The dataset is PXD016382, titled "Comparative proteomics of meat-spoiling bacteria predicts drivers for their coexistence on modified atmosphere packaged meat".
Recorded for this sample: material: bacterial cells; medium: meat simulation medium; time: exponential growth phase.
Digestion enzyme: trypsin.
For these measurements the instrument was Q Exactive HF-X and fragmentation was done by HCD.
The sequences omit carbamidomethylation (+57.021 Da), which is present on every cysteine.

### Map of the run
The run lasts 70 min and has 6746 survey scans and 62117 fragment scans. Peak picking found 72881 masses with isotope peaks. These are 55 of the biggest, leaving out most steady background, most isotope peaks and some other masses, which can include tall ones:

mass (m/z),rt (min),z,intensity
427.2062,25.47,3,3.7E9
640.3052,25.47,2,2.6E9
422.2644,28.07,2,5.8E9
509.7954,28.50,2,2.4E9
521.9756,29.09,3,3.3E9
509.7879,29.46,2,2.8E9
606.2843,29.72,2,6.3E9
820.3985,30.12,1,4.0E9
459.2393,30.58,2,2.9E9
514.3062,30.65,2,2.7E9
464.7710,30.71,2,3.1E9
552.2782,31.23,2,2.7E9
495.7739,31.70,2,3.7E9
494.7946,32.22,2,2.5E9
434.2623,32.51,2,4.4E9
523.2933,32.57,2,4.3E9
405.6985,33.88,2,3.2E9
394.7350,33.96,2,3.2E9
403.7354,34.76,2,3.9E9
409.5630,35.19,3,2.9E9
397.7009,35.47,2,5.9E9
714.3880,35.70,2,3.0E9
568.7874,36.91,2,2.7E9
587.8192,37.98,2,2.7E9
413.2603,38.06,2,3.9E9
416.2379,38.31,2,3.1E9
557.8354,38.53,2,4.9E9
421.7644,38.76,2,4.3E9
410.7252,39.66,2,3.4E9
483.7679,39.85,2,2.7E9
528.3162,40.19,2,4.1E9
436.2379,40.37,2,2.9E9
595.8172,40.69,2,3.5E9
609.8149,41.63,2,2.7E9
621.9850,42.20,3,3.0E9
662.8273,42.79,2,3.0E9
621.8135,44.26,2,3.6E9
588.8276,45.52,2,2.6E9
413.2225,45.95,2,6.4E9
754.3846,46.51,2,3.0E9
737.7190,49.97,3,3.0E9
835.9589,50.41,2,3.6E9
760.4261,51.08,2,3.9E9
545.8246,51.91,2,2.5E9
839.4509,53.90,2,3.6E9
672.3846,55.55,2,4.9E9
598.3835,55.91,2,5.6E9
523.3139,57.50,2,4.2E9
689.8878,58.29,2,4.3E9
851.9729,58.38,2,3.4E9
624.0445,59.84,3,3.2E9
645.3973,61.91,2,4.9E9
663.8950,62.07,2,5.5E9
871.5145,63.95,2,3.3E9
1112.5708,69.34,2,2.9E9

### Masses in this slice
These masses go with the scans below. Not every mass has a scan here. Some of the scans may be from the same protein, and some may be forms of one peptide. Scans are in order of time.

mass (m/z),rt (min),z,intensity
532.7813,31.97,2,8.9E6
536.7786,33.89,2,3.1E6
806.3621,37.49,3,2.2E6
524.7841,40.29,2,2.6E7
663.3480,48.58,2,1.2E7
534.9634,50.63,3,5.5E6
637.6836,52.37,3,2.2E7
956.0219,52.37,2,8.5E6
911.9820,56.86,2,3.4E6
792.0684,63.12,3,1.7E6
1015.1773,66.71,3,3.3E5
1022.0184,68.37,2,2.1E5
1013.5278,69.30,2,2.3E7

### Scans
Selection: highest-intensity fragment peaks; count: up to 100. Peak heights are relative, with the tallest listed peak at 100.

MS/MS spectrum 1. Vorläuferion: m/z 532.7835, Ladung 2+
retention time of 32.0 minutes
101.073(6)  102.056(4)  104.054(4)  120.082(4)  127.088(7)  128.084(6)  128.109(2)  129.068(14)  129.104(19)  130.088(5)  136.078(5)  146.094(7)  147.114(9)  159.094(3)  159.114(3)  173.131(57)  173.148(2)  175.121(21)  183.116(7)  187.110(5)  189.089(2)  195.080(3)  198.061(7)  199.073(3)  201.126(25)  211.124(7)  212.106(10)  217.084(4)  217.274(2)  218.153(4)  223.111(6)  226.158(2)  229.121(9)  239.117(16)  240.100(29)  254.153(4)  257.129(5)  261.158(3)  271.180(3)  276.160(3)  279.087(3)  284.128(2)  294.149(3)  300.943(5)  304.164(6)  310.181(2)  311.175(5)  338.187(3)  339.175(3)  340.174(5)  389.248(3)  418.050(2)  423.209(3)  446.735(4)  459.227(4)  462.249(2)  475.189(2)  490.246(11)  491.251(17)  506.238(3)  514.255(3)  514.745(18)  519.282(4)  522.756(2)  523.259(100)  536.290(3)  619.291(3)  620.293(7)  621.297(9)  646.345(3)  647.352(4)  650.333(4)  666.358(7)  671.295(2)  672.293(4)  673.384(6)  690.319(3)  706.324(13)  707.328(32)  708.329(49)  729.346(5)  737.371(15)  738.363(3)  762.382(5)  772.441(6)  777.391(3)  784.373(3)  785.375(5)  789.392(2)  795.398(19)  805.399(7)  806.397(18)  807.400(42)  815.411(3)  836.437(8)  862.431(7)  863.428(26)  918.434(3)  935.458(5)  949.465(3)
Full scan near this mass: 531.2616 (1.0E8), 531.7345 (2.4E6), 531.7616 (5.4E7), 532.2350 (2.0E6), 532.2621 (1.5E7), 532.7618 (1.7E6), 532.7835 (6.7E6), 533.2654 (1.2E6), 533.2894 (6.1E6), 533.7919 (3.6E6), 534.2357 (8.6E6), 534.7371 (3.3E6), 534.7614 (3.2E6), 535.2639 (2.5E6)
Assigned peaks: 102.056 -> a1 | 104.054 -> immonium M | 175.121 -> y1 | 201.126 -> a2 | 229.121 -> b2 | 310.181 -> b3-H2O | 423.209 -> y3 | 536.290 -> y4 | 650.333 -> y5 | 737.371 -> y6 | 772.441 -> y7-CH4SO | 789.392 -> b7 | 836.437 -> y7
ID: EVVSNLM(+15.99)TR (strong)
Likely interfering peptide: QQVSEWER [z=2] - 257.129 -> b2 | 304.164 -> y2 | 490.246 -> y3 | 619.291 -> y4 | 706.324 -> y5 | 805.399 -> y6

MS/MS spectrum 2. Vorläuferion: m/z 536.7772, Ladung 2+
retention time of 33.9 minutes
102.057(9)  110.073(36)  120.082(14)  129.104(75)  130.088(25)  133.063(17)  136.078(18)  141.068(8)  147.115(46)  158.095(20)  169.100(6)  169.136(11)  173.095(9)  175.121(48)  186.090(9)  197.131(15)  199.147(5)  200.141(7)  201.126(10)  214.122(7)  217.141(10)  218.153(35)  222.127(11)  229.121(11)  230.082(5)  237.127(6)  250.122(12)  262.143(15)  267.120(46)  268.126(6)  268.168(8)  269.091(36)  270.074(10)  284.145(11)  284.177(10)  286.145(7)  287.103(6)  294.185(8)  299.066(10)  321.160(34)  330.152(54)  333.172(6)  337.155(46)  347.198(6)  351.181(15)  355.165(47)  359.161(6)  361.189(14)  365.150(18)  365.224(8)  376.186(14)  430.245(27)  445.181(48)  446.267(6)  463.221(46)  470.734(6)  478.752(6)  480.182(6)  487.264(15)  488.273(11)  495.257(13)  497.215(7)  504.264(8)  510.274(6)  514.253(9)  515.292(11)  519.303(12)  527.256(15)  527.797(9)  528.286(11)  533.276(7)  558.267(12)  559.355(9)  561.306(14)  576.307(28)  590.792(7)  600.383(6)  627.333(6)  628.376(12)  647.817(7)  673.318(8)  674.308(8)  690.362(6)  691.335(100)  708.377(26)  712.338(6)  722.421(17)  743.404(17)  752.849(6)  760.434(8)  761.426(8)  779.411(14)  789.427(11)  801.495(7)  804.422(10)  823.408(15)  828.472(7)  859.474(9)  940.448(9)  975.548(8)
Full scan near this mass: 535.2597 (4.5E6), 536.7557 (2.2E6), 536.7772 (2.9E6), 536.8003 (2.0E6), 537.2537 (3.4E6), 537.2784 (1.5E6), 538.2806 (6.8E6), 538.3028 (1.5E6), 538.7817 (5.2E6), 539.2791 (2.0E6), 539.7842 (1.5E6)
Assigned peaks: nothing assigned
ID: no confident match

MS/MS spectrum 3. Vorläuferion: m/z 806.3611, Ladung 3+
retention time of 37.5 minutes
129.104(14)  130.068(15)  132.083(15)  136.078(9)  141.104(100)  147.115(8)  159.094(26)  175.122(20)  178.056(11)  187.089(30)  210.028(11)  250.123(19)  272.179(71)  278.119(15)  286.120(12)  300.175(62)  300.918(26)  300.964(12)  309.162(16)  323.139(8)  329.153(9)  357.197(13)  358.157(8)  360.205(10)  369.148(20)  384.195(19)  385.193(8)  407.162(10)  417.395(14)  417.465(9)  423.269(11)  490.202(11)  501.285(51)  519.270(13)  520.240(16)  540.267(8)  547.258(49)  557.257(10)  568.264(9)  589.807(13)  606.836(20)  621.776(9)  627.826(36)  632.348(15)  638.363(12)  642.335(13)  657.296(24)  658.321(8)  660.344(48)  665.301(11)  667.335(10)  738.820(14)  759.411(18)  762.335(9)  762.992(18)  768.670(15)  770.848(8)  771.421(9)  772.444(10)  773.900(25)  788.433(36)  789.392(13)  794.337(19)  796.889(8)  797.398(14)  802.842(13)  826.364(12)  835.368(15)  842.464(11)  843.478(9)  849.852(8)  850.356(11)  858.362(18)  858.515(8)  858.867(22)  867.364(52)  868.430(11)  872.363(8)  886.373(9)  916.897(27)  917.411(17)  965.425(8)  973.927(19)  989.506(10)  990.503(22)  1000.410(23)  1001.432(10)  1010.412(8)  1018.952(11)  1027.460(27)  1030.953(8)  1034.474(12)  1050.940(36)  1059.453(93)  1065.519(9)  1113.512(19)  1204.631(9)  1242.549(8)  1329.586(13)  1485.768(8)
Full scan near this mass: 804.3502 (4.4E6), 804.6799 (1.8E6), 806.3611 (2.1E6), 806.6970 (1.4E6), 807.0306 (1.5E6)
Assigned peaks: 159.094 -> immonium W | 175.122 -> y1 | 272.179 -> a2 | 286.120 -> int(GNN) | 300.175 -> b2 | 329.153 -> y5 2+ | 357.197 -> b3 | 358.157 -> int(WGN) | 360.205 -> y3 | 520.240 -> y4 | 557.257 -> y9 2+ | 568.264 -> b5-NH3 | 621.776 -> y10 2+ | 657.296 -> y5 | 665.301 -> y11 2+ | 667.335 -> b6-NH3 | 738.820 -> y12 2+ | 768.670 -> y19 3+ | 770.848 -> y13-CH4SO 2+ | 794.337 -> y13-NH3 2+ | 802.842 -> y13 2+ | 835.368 -> y14-CH4SO 2+ | 858.362 -> y14-H2O 2+ | 858.867 -> y14-H2O 2+ iso1 | 867.364 -> y14 2+ | 886.373 -> y7 | 916.897 -> y15 2+ | 973.927 -> y16 2+ | 1000.410 -> y8 | 1027.460 -> y18-CH4SO 2+ | 1030.953 -> y17 2+ | 1050.940 -> y18-NH3 2+ | 1059.453 -> y18 2+ | 1113.512 -> y9 | 1242.549 -> y10 | 1329.586 -> y11
ID: LWGNNVEQM(+15.99)SEINNDHCNAR (very strong)

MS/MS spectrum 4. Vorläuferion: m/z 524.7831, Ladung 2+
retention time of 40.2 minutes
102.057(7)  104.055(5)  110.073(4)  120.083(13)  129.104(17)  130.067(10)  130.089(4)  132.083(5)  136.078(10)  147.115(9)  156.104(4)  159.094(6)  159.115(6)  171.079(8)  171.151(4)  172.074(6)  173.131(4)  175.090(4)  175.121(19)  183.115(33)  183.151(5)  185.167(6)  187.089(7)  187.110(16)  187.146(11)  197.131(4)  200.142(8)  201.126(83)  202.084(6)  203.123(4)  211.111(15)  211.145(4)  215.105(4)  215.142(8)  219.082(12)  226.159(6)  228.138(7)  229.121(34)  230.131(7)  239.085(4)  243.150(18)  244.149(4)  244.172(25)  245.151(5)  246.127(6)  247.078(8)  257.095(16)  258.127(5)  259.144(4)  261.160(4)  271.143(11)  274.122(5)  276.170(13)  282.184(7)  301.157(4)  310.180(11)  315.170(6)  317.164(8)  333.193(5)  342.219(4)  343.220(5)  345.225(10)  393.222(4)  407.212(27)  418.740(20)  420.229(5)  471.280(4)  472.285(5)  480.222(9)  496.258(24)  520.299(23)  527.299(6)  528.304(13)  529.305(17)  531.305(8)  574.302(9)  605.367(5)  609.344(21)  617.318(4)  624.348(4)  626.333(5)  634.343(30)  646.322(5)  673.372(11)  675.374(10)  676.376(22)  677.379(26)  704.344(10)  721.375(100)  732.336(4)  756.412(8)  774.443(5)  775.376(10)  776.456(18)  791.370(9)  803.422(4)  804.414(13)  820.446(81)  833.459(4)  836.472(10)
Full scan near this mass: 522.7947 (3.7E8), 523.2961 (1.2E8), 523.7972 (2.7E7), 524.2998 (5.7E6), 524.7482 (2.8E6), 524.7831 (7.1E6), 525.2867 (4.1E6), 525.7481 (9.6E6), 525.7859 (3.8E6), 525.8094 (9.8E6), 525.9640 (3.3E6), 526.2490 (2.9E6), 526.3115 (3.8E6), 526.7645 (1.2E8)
Relative to scan 1, the neutral mass is about 16.00 Da lighter. Recurring here: that scan's b2 and y1. Moved by the same mass: that scan's y3 to 407.212, y4 to 520.299, y5 to 634.343, y6 to 721.375, y7 to 820.446.
Assigned peaks: 102.057 -> a1 | 104.055 -> immonium M | 175.121 -> y1 | 201.126 -> a2 | 211.111 -> b2-H2O | 229.121 -> b2 | 259.144 -> y2-NH3 | 276.170 -> y2 | 301.157 -> int(VSN) | 310.180 -> b3-H2O | 315.170 -> int(SNL) | 407.212 -> y3 | 520.299 -> y4 | 617.318 -> y5-NH3 | 624.348 -> b6-H2O | 634.343 -> y5 | 704.344 -> y6-NH3 | 721.375 -> y6 | 803.422 -> y7-NH3 | 820.446 -> y7
ID: EVVSNLMTR (very strong)

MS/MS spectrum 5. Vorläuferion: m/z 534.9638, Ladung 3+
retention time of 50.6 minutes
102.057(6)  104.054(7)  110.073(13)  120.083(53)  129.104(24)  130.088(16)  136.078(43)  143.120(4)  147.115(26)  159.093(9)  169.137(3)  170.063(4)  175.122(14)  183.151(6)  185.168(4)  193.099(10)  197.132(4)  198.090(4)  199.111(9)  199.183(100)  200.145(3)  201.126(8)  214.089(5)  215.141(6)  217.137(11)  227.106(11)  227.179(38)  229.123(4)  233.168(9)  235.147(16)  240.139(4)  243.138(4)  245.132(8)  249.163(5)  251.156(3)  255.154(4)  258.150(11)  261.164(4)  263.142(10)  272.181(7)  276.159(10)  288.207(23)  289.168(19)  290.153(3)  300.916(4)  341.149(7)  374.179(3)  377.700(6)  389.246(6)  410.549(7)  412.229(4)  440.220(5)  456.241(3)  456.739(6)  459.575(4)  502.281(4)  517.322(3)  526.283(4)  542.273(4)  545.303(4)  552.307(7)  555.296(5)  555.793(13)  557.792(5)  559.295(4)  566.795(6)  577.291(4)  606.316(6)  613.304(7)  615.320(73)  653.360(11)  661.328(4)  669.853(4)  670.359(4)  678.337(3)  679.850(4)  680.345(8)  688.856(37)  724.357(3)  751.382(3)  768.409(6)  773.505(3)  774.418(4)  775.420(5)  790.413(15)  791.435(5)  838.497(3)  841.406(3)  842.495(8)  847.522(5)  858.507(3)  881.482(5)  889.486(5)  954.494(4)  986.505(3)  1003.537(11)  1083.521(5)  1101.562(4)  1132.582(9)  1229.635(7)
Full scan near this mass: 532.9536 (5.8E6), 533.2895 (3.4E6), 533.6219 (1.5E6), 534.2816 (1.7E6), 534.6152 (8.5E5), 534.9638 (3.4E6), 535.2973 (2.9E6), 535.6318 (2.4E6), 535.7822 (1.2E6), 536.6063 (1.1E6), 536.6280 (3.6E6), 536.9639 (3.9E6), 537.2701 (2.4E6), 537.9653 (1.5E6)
Assigned peaks: 102.057 -> immonium E | 110.073 -> immonium H | 120.083 -> immonium F | 129.104 -> y1-H2O | 130.088 -> y1-NH3 | 136.078 -> immonium Y | 147.115 -> y1 | 199.111 -> int(PE-CO) | 199.183 -> a2 | 215.141 -> int(LE-CO) | 217.137 -> int(FP-CO) | 227.106 -> int(PE) | 227.179 -> b2 | 233.168 -> int(IF-CO) | 243.138 -> int(LE) | 245.132 -> int(FP) | 258.150 -> y2-H2O | 261.164 -> int(IF) | 276.159 -> y2 | 341.149 -> int(PEN) | 374.179 -> int(FPE) | 389.246 -> y3 | 410.549 -> y10 3+ | 440.220 -> int(PENV) | 459.575 -> y11 3+ | 552.307 -> y4 | 557.792 -> y9-H2O 2+ | 566.795 -> y9 2+ | 606.316 -> y10-H2O 2+ | 615.320 -> y10 2+ | 653.360 -> y5 | 679.850 -> y11-H2O 2+ | 680.345 -> y11-NH3 2+ | 688.856 -> y11 2+ | 790.413 -> y6 | 889.486 -> y7 | 986.505 -> y8-NH3 | 1003.537 -> y8 | 1132.582 -> y9 | 1229.635 -> y10
ID: LIFPENVHTYLEK (very strong)

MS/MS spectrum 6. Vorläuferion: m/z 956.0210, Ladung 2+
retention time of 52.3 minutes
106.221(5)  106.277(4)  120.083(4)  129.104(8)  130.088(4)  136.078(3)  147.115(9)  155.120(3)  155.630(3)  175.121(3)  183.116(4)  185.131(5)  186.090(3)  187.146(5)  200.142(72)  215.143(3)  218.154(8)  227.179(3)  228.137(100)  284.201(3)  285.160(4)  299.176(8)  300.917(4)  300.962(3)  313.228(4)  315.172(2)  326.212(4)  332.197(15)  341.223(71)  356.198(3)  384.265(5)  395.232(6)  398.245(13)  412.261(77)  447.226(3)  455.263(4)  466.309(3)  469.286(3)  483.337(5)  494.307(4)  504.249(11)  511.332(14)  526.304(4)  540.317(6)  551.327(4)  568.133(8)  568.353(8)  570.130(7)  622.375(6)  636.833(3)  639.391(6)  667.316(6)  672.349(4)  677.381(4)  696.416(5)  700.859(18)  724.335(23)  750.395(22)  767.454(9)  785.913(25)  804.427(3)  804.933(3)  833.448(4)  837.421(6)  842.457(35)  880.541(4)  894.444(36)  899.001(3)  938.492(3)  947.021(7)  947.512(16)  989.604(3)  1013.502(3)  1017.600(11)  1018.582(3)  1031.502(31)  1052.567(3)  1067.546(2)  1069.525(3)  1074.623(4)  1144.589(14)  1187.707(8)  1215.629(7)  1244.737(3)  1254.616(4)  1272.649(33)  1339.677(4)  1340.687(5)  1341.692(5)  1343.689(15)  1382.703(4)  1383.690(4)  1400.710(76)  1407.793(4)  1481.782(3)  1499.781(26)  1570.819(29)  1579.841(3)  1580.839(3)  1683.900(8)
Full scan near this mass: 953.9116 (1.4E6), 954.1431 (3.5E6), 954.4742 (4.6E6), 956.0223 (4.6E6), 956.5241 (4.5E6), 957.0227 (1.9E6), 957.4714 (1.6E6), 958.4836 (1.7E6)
Assigned peaks: 129.104 -> y1-H2O | 130.088 -> y1-NH3 | 136.078 -> immonium Y | 147.115 -> y1 | 185.131 -> int(IA) | 186.090 -> int(NA) | 200.142 -> a2 | 218.154 -> y2 | 227.179 -> int(II) | 228.137 -> b2 | 284.201 -> int(IAV) | 285.160 -> int(VGAG) | 299.176 -> int(AVGA) | 313.228 -> a3 | 315.172 -> y3-NH3 | 332.197 -> y3 | 341.223 -> b3 | 384.265 -> a4 | 395.232 -> b4-NH3 | 412.261 -> b4 | 447.226 -> y4 | 483.337 -> a5 | 494.307 -> b5-NH3 | 504.249 -> y5 | 511.332 -> b5 | 551.327 -> b6-NH3 | 568.353 -> b6 | 636.833 -> y13 2+ | 639.391 -> b7 | 667.316 -> y6 | 672.349 -> y14 2+ | 696.416 -> b8 | 700.859 -> y15 2+ | 724.335 -> y7 | 750.395 -> y16 2+ | 767.454 -> b9 | 785.913 -> y17 2+ | 833.448 -> y18-H2O 2+ | 837.421 -> y8 | 842.457 -> y18 2+ | 880.541 -> b10 | 894.444 -> y9 | 899.001 -> y19 2+ | 947.021 -> precursor-H2O 2+ | 947.512 -> precursor-NH3 2+ | 989.604 -> a11 | 1013.502 -> y10-H2O | 1017.600 -> b11 | 1031.502 -> y10 | 1074.623 -> b12 | 1144.589 -> y11 | 1187.707 -> b13 | 1215.629 -> y12 | 1244.737 -> b14 | 1272.649 -> y13 | 1343.689 -> y14 | 1382.703 -> y15-H2O | 1383.690 -> y15-NH3 | 1400.710 -> y15 | 1407.793 -> b15 | 1481.782 -> y16-H2O | 1499.781 -> y16 | 1570.819 -> y17 | 1579.841 -> b17 | 1580.839 -> b17 iso1 | 1683.900 -> y18
ID: NIIAVGAGALHGLGYGDNAK (very strong)

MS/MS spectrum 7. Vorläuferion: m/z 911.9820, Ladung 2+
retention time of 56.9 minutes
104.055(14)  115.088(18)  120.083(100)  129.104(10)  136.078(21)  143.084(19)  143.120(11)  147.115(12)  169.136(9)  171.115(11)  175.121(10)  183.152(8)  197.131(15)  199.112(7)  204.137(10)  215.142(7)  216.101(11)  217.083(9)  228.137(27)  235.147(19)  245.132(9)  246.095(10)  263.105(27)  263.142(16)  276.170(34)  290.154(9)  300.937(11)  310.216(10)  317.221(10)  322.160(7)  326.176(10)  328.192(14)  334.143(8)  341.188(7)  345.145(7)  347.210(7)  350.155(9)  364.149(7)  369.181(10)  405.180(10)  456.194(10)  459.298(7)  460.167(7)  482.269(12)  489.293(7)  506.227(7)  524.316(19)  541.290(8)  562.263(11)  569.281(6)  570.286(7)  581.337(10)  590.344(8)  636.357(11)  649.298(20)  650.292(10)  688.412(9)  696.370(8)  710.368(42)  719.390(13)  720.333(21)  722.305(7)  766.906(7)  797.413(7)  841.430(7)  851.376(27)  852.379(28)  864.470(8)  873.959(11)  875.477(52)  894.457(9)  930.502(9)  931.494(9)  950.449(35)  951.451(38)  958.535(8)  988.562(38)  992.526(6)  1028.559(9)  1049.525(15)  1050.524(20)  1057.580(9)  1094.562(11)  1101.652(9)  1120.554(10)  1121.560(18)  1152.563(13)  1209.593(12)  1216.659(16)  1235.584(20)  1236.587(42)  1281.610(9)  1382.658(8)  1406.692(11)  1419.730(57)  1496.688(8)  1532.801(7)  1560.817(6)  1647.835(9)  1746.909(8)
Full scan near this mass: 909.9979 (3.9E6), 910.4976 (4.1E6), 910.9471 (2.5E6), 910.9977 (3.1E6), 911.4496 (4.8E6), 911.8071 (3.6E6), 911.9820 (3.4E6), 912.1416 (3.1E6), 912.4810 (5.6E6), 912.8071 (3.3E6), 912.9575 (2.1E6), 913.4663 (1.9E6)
Assigned peaks: 104.055 -> immonium M | 129.104 -> y1-H2O | 136.078 -> immonium Y | 147.115 -> y1 | 235.147 -> a2 | 245.132 -> b2-H2O | 263.142 -> b2 | 459.298 -> y5 | 590.344 -> y6 | 719.390 -> y7 | 722.305 -> b6 | 875.477 -> y9 | 988.562 -> y10 | 1101.652 -> y11 | 1216.659 -> y12 | 1560.817 -> y15
ID: VYTNEDIIGVEMGAALK (very strong)
Likely interfering peptide: GIMNGIDAVVMASGNDTR [z=2] - 171.115 -> b2 | 175.121 -> y1 | 276.170 -> y2 | 562.263 -> y5 | 649.298 -> y6 | 720.333 -> y7 | 851.376 -> y8 | 950.449 -> y9 | 1049.525 -> y10 | 1120.554 -> y11 | 1235.584 -> y12

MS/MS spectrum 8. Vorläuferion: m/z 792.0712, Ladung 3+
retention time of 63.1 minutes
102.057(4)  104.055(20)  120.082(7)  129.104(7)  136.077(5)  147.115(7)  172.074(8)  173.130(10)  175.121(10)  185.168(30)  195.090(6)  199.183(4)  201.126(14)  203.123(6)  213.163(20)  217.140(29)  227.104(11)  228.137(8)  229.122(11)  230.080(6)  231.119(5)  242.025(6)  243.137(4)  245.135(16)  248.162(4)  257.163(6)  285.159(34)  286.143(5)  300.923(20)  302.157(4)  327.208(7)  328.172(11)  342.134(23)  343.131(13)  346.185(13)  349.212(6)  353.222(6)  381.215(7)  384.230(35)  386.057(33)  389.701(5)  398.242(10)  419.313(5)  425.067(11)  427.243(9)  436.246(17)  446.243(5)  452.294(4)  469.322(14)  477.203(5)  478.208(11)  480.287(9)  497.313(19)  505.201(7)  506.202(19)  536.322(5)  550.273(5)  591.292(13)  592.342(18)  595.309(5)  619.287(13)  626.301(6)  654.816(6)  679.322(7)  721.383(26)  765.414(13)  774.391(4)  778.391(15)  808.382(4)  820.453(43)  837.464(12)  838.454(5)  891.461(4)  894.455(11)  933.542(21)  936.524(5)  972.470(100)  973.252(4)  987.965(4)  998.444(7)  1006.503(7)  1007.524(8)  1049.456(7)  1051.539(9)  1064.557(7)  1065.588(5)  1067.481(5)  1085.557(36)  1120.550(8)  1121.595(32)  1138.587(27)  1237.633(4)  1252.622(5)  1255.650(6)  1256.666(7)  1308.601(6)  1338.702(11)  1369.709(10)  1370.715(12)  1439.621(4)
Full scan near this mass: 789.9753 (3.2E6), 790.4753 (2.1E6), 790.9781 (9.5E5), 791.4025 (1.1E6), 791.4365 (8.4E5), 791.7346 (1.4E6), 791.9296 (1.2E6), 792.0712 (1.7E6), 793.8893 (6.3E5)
Assigned peaks: 102.057 -> immonium E | 104.055 -> immonium M | 129.104 -> y1-H2O | 147.115 -> y1 | 195.090 -> b2 | 248.162 -> y2 | 286.143 -> int(VEG) | 302.157 -> int(GMI) | 349.212 -> y3 | 389.701 -> b7 2+ | 436.246 -> y4 | 446.243 -> b8 2+ | 550.273 -> b5 | 592.342 -> y6 | 626.301 -> b11 2+ | 654.816 -> b12 2+ | 679.322 -> b6 | 721.383 -> y7 | 778.391 -> b7 | 820.453 -> y8 | 891.461 -> b8 | 933.542 -> y9 | 1006.503 -> b9 | 1064.557 -> y10 | 1120.550 -> b10 | 1121.595 -> y11 | 1252.622 -> y12 | 1308.601 -> b12
ID: GHNLQEVLDNMGMIVEGVSTTK at M+2 (very strong)

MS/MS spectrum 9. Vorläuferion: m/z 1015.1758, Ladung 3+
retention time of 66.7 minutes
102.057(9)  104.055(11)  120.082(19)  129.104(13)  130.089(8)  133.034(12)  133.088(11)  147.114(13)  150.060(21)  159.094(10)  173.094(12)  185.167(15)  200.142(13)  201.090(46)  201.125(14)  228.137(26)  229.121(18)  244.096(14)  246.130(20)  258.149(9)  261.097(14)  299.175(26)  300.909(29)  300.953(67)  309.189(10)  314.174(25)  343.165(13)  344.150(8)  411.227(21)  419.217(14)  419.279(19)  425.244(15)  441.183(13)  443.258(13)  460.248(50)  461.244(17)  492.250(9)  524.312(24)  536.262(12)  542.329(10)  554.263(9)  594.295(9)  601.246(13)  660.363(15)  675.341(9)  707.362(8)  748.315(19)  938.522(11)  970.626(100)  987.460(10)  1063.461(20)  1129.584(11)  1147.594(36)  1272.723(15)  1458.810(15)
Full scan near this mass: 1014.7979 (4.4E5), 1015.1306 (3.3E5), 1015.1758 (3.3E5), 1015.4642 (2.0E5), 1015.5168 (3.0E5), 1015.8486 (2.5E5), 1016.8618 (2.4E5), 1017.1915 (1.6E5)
Assigned peaks: nothing assigned
ID: no reliable match

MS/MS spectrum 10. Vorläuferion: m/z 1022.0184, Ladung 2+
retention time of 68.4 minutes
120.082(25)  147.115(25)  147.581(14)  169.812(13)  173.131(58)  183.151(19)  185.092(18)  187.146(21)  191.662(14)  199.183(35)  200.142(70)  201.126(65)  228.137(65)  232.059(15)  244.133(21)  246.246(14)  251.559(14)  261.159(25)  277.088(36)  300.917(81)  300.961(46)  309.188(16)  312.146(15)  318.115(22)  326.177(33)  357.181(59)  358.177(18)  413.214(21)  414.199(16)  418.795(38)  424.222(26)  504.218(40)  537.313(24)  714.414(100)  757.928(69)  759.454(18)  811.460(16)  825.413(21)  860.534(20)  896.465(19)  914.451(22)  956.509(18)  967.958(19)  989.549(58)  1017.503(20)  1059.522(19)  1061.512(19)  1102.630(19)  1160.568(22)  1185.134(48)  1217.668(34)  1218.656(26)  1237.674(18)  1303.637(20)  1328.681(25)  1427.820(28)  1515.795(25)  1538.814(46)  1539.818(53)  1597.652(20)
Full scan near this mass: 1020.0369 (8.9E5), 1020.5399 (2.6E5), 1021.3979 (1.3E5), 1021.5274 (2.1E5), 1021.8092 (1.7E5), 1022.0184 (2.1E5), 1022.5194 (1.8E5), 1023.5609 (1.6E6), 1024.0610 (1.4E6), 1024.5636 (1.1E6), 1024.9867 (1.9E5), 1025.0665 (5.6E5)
Assigned peaks: 147.115 -> y1 | 200.142 -> a2 | 228.137 -> b2 | 244.133 -> y2-NH3 | 261.159 -> y2 | 357.181 -> b3 | 424.222 -> y3 | 504.218 -> b4 | 537.313 -> y4 | 896.465 -> y7-H2O | 1328.681 -> y11 | 1538.814 -> y13 | 1539.818 -> y13 iso1
ID: NIEM(+15.99)PITEAIYDVLYNK at M+1 (strong)

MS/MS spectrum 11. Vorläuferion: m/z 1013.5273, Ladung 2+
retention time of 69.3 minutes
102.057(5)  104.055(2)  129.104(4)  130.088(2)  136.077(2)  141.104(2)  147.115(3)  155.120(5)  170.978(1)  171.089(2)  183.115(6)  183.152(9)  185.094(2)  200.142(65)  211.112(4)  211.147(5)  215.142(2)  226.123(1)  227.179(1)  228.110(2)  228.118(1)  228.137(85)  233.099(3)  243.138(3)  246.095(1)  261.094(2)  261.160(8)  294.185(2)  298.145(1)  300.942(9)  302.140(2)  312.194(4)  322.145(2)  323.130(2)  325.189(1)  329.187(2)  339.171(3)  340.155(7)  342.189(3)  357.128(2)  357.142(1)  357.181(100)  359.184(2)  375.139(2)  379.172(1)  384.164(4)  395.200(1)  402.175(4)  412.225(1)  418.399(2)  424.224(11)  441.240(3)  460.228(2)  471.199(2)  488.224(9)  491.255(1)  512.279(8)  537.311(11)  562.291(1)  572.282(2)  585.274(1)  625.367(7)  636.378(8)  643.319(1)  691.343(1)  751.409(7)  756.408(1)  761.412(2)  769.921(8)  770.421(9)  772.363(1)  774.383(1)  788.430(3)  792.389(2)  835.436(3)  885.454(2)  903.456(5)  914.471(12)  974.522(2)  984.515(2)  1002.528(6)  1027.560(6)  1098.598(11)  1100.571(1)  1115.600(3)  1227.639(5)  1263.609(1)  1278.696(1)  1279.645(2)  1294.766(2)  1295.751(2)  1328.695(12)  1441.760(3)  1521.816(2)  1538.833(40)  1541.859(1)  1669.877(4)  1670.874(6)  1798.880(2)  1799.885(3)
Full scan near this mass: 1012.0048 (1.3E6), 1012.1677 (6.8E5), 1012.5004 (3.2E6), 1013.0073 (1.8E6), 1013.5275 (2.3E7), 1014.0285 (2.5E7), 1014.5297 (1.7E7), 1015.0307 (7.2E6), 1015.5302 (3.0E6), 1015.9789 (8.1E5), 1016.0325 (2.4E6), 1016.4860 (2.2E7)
Assigned peaks: 102.057 -> immonium E | 104.055 -> immonium M | 129.104 -> y1-H2O | 130.088 -> y1-NH3 | 136.077 -> immonium Y | 147.115 -> y1 | 183.152 -> int(PI-CO) | 200.142 -> a2 | 211.112 -> b2-NH3 | 211.147 -> int(PI) | 215.142 -> int(IT) | 228.137 -> b2 | 233.099 -> int(EM-CO) | 243.138 -> int(IE) | 261.094 -> int(EM) | 261.160 -> y2 | 294.185 -> int(PIT-H2O) | 302.140 -> int(TEA) | 312.194 -> int(PIT) | 329.187 -> a3 | 339.171 -> b3-H2O | 340.155 -> b3-NH3 | 342.189 -> int(MPI) | 357.181 -> b3 | 424.224 -> y3 | 441.240 -> int(PITE) | 460.228 -> a4 | 471.199 -> b4-NH3 | 488.224 -> b4 | 491.255 -> int(IYDV) | 512.279 -> int(PITEA) | 537.311 -> y4 | 585.274 -> b5 | 625.367 -> int(PITEAI) | 636.378 -> y5 | 751.409 -> y6 | 761.412 -> y13-NH3 2+ | 769.921 -> y13 2+ | 770.421 -> y13 2+ iso1 | 835.436 -> y14 2+ | 914.471 -> y7 | 1027.560 -> y8 | 1098.598 -> y9 | 1227.639 -> y10 | 1328.695 -> y11 | 1441.760 -> y12 | 1521.816 -> y13-NH3 | 1538.833 -> y13 | 1669.877 -> y14 | 1670.874 -> y14 iso1
ID: NIEMPITEAIYDVLYNK (very strong)

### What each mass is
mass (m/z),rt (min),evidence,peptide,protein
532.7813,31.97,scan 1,EVVSNLM(+15.99)TR,gpsA
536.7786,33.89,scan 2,not assigned,-
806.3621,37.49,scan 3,LWGNNVEQM(+15.99)SEINNDHCNAR,gpsA
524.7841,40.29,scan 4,EVVSNLMTR,gpsA
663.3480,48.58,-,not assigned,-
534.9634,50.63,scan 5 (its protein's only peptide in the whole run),LIFPENVHTYLEK,Alpha/beta hydrolase (A0A7Z8D0S2) (rests on one peptide)
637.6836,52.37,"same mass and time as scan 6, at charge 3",NIIAVGAGALHGLGYGDNAK,gpsA
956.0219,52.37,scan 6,NIIAVGAGALHGLGYGDNAK,gpsA
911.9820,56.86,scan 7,VYTNEDIIGVEMGAALK,gpsA
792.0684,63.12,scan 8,GHNLQEVLDNMGMIVEGVSTTK at M+2,gpsA
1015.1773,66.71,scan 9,not assigned,-
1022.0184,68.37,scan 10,NIEM(+15.99)PITEAIYDVLYNK at M+1,gpsA
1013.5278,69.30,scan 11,NIEMPITEAIYDVLYNK,gpsA

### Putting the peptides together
- Scans 1, 3, 4, 6, 7, 8, 10 and 11: 6 peptides of Glycerol-3-phosphate dehydrogenase [NAD(P)+] (gpsA, A0A7Z8D0U1). These scans cover residues 30-49, 177-213, 268-289, 299-315 and 320-328 of its 334 residues.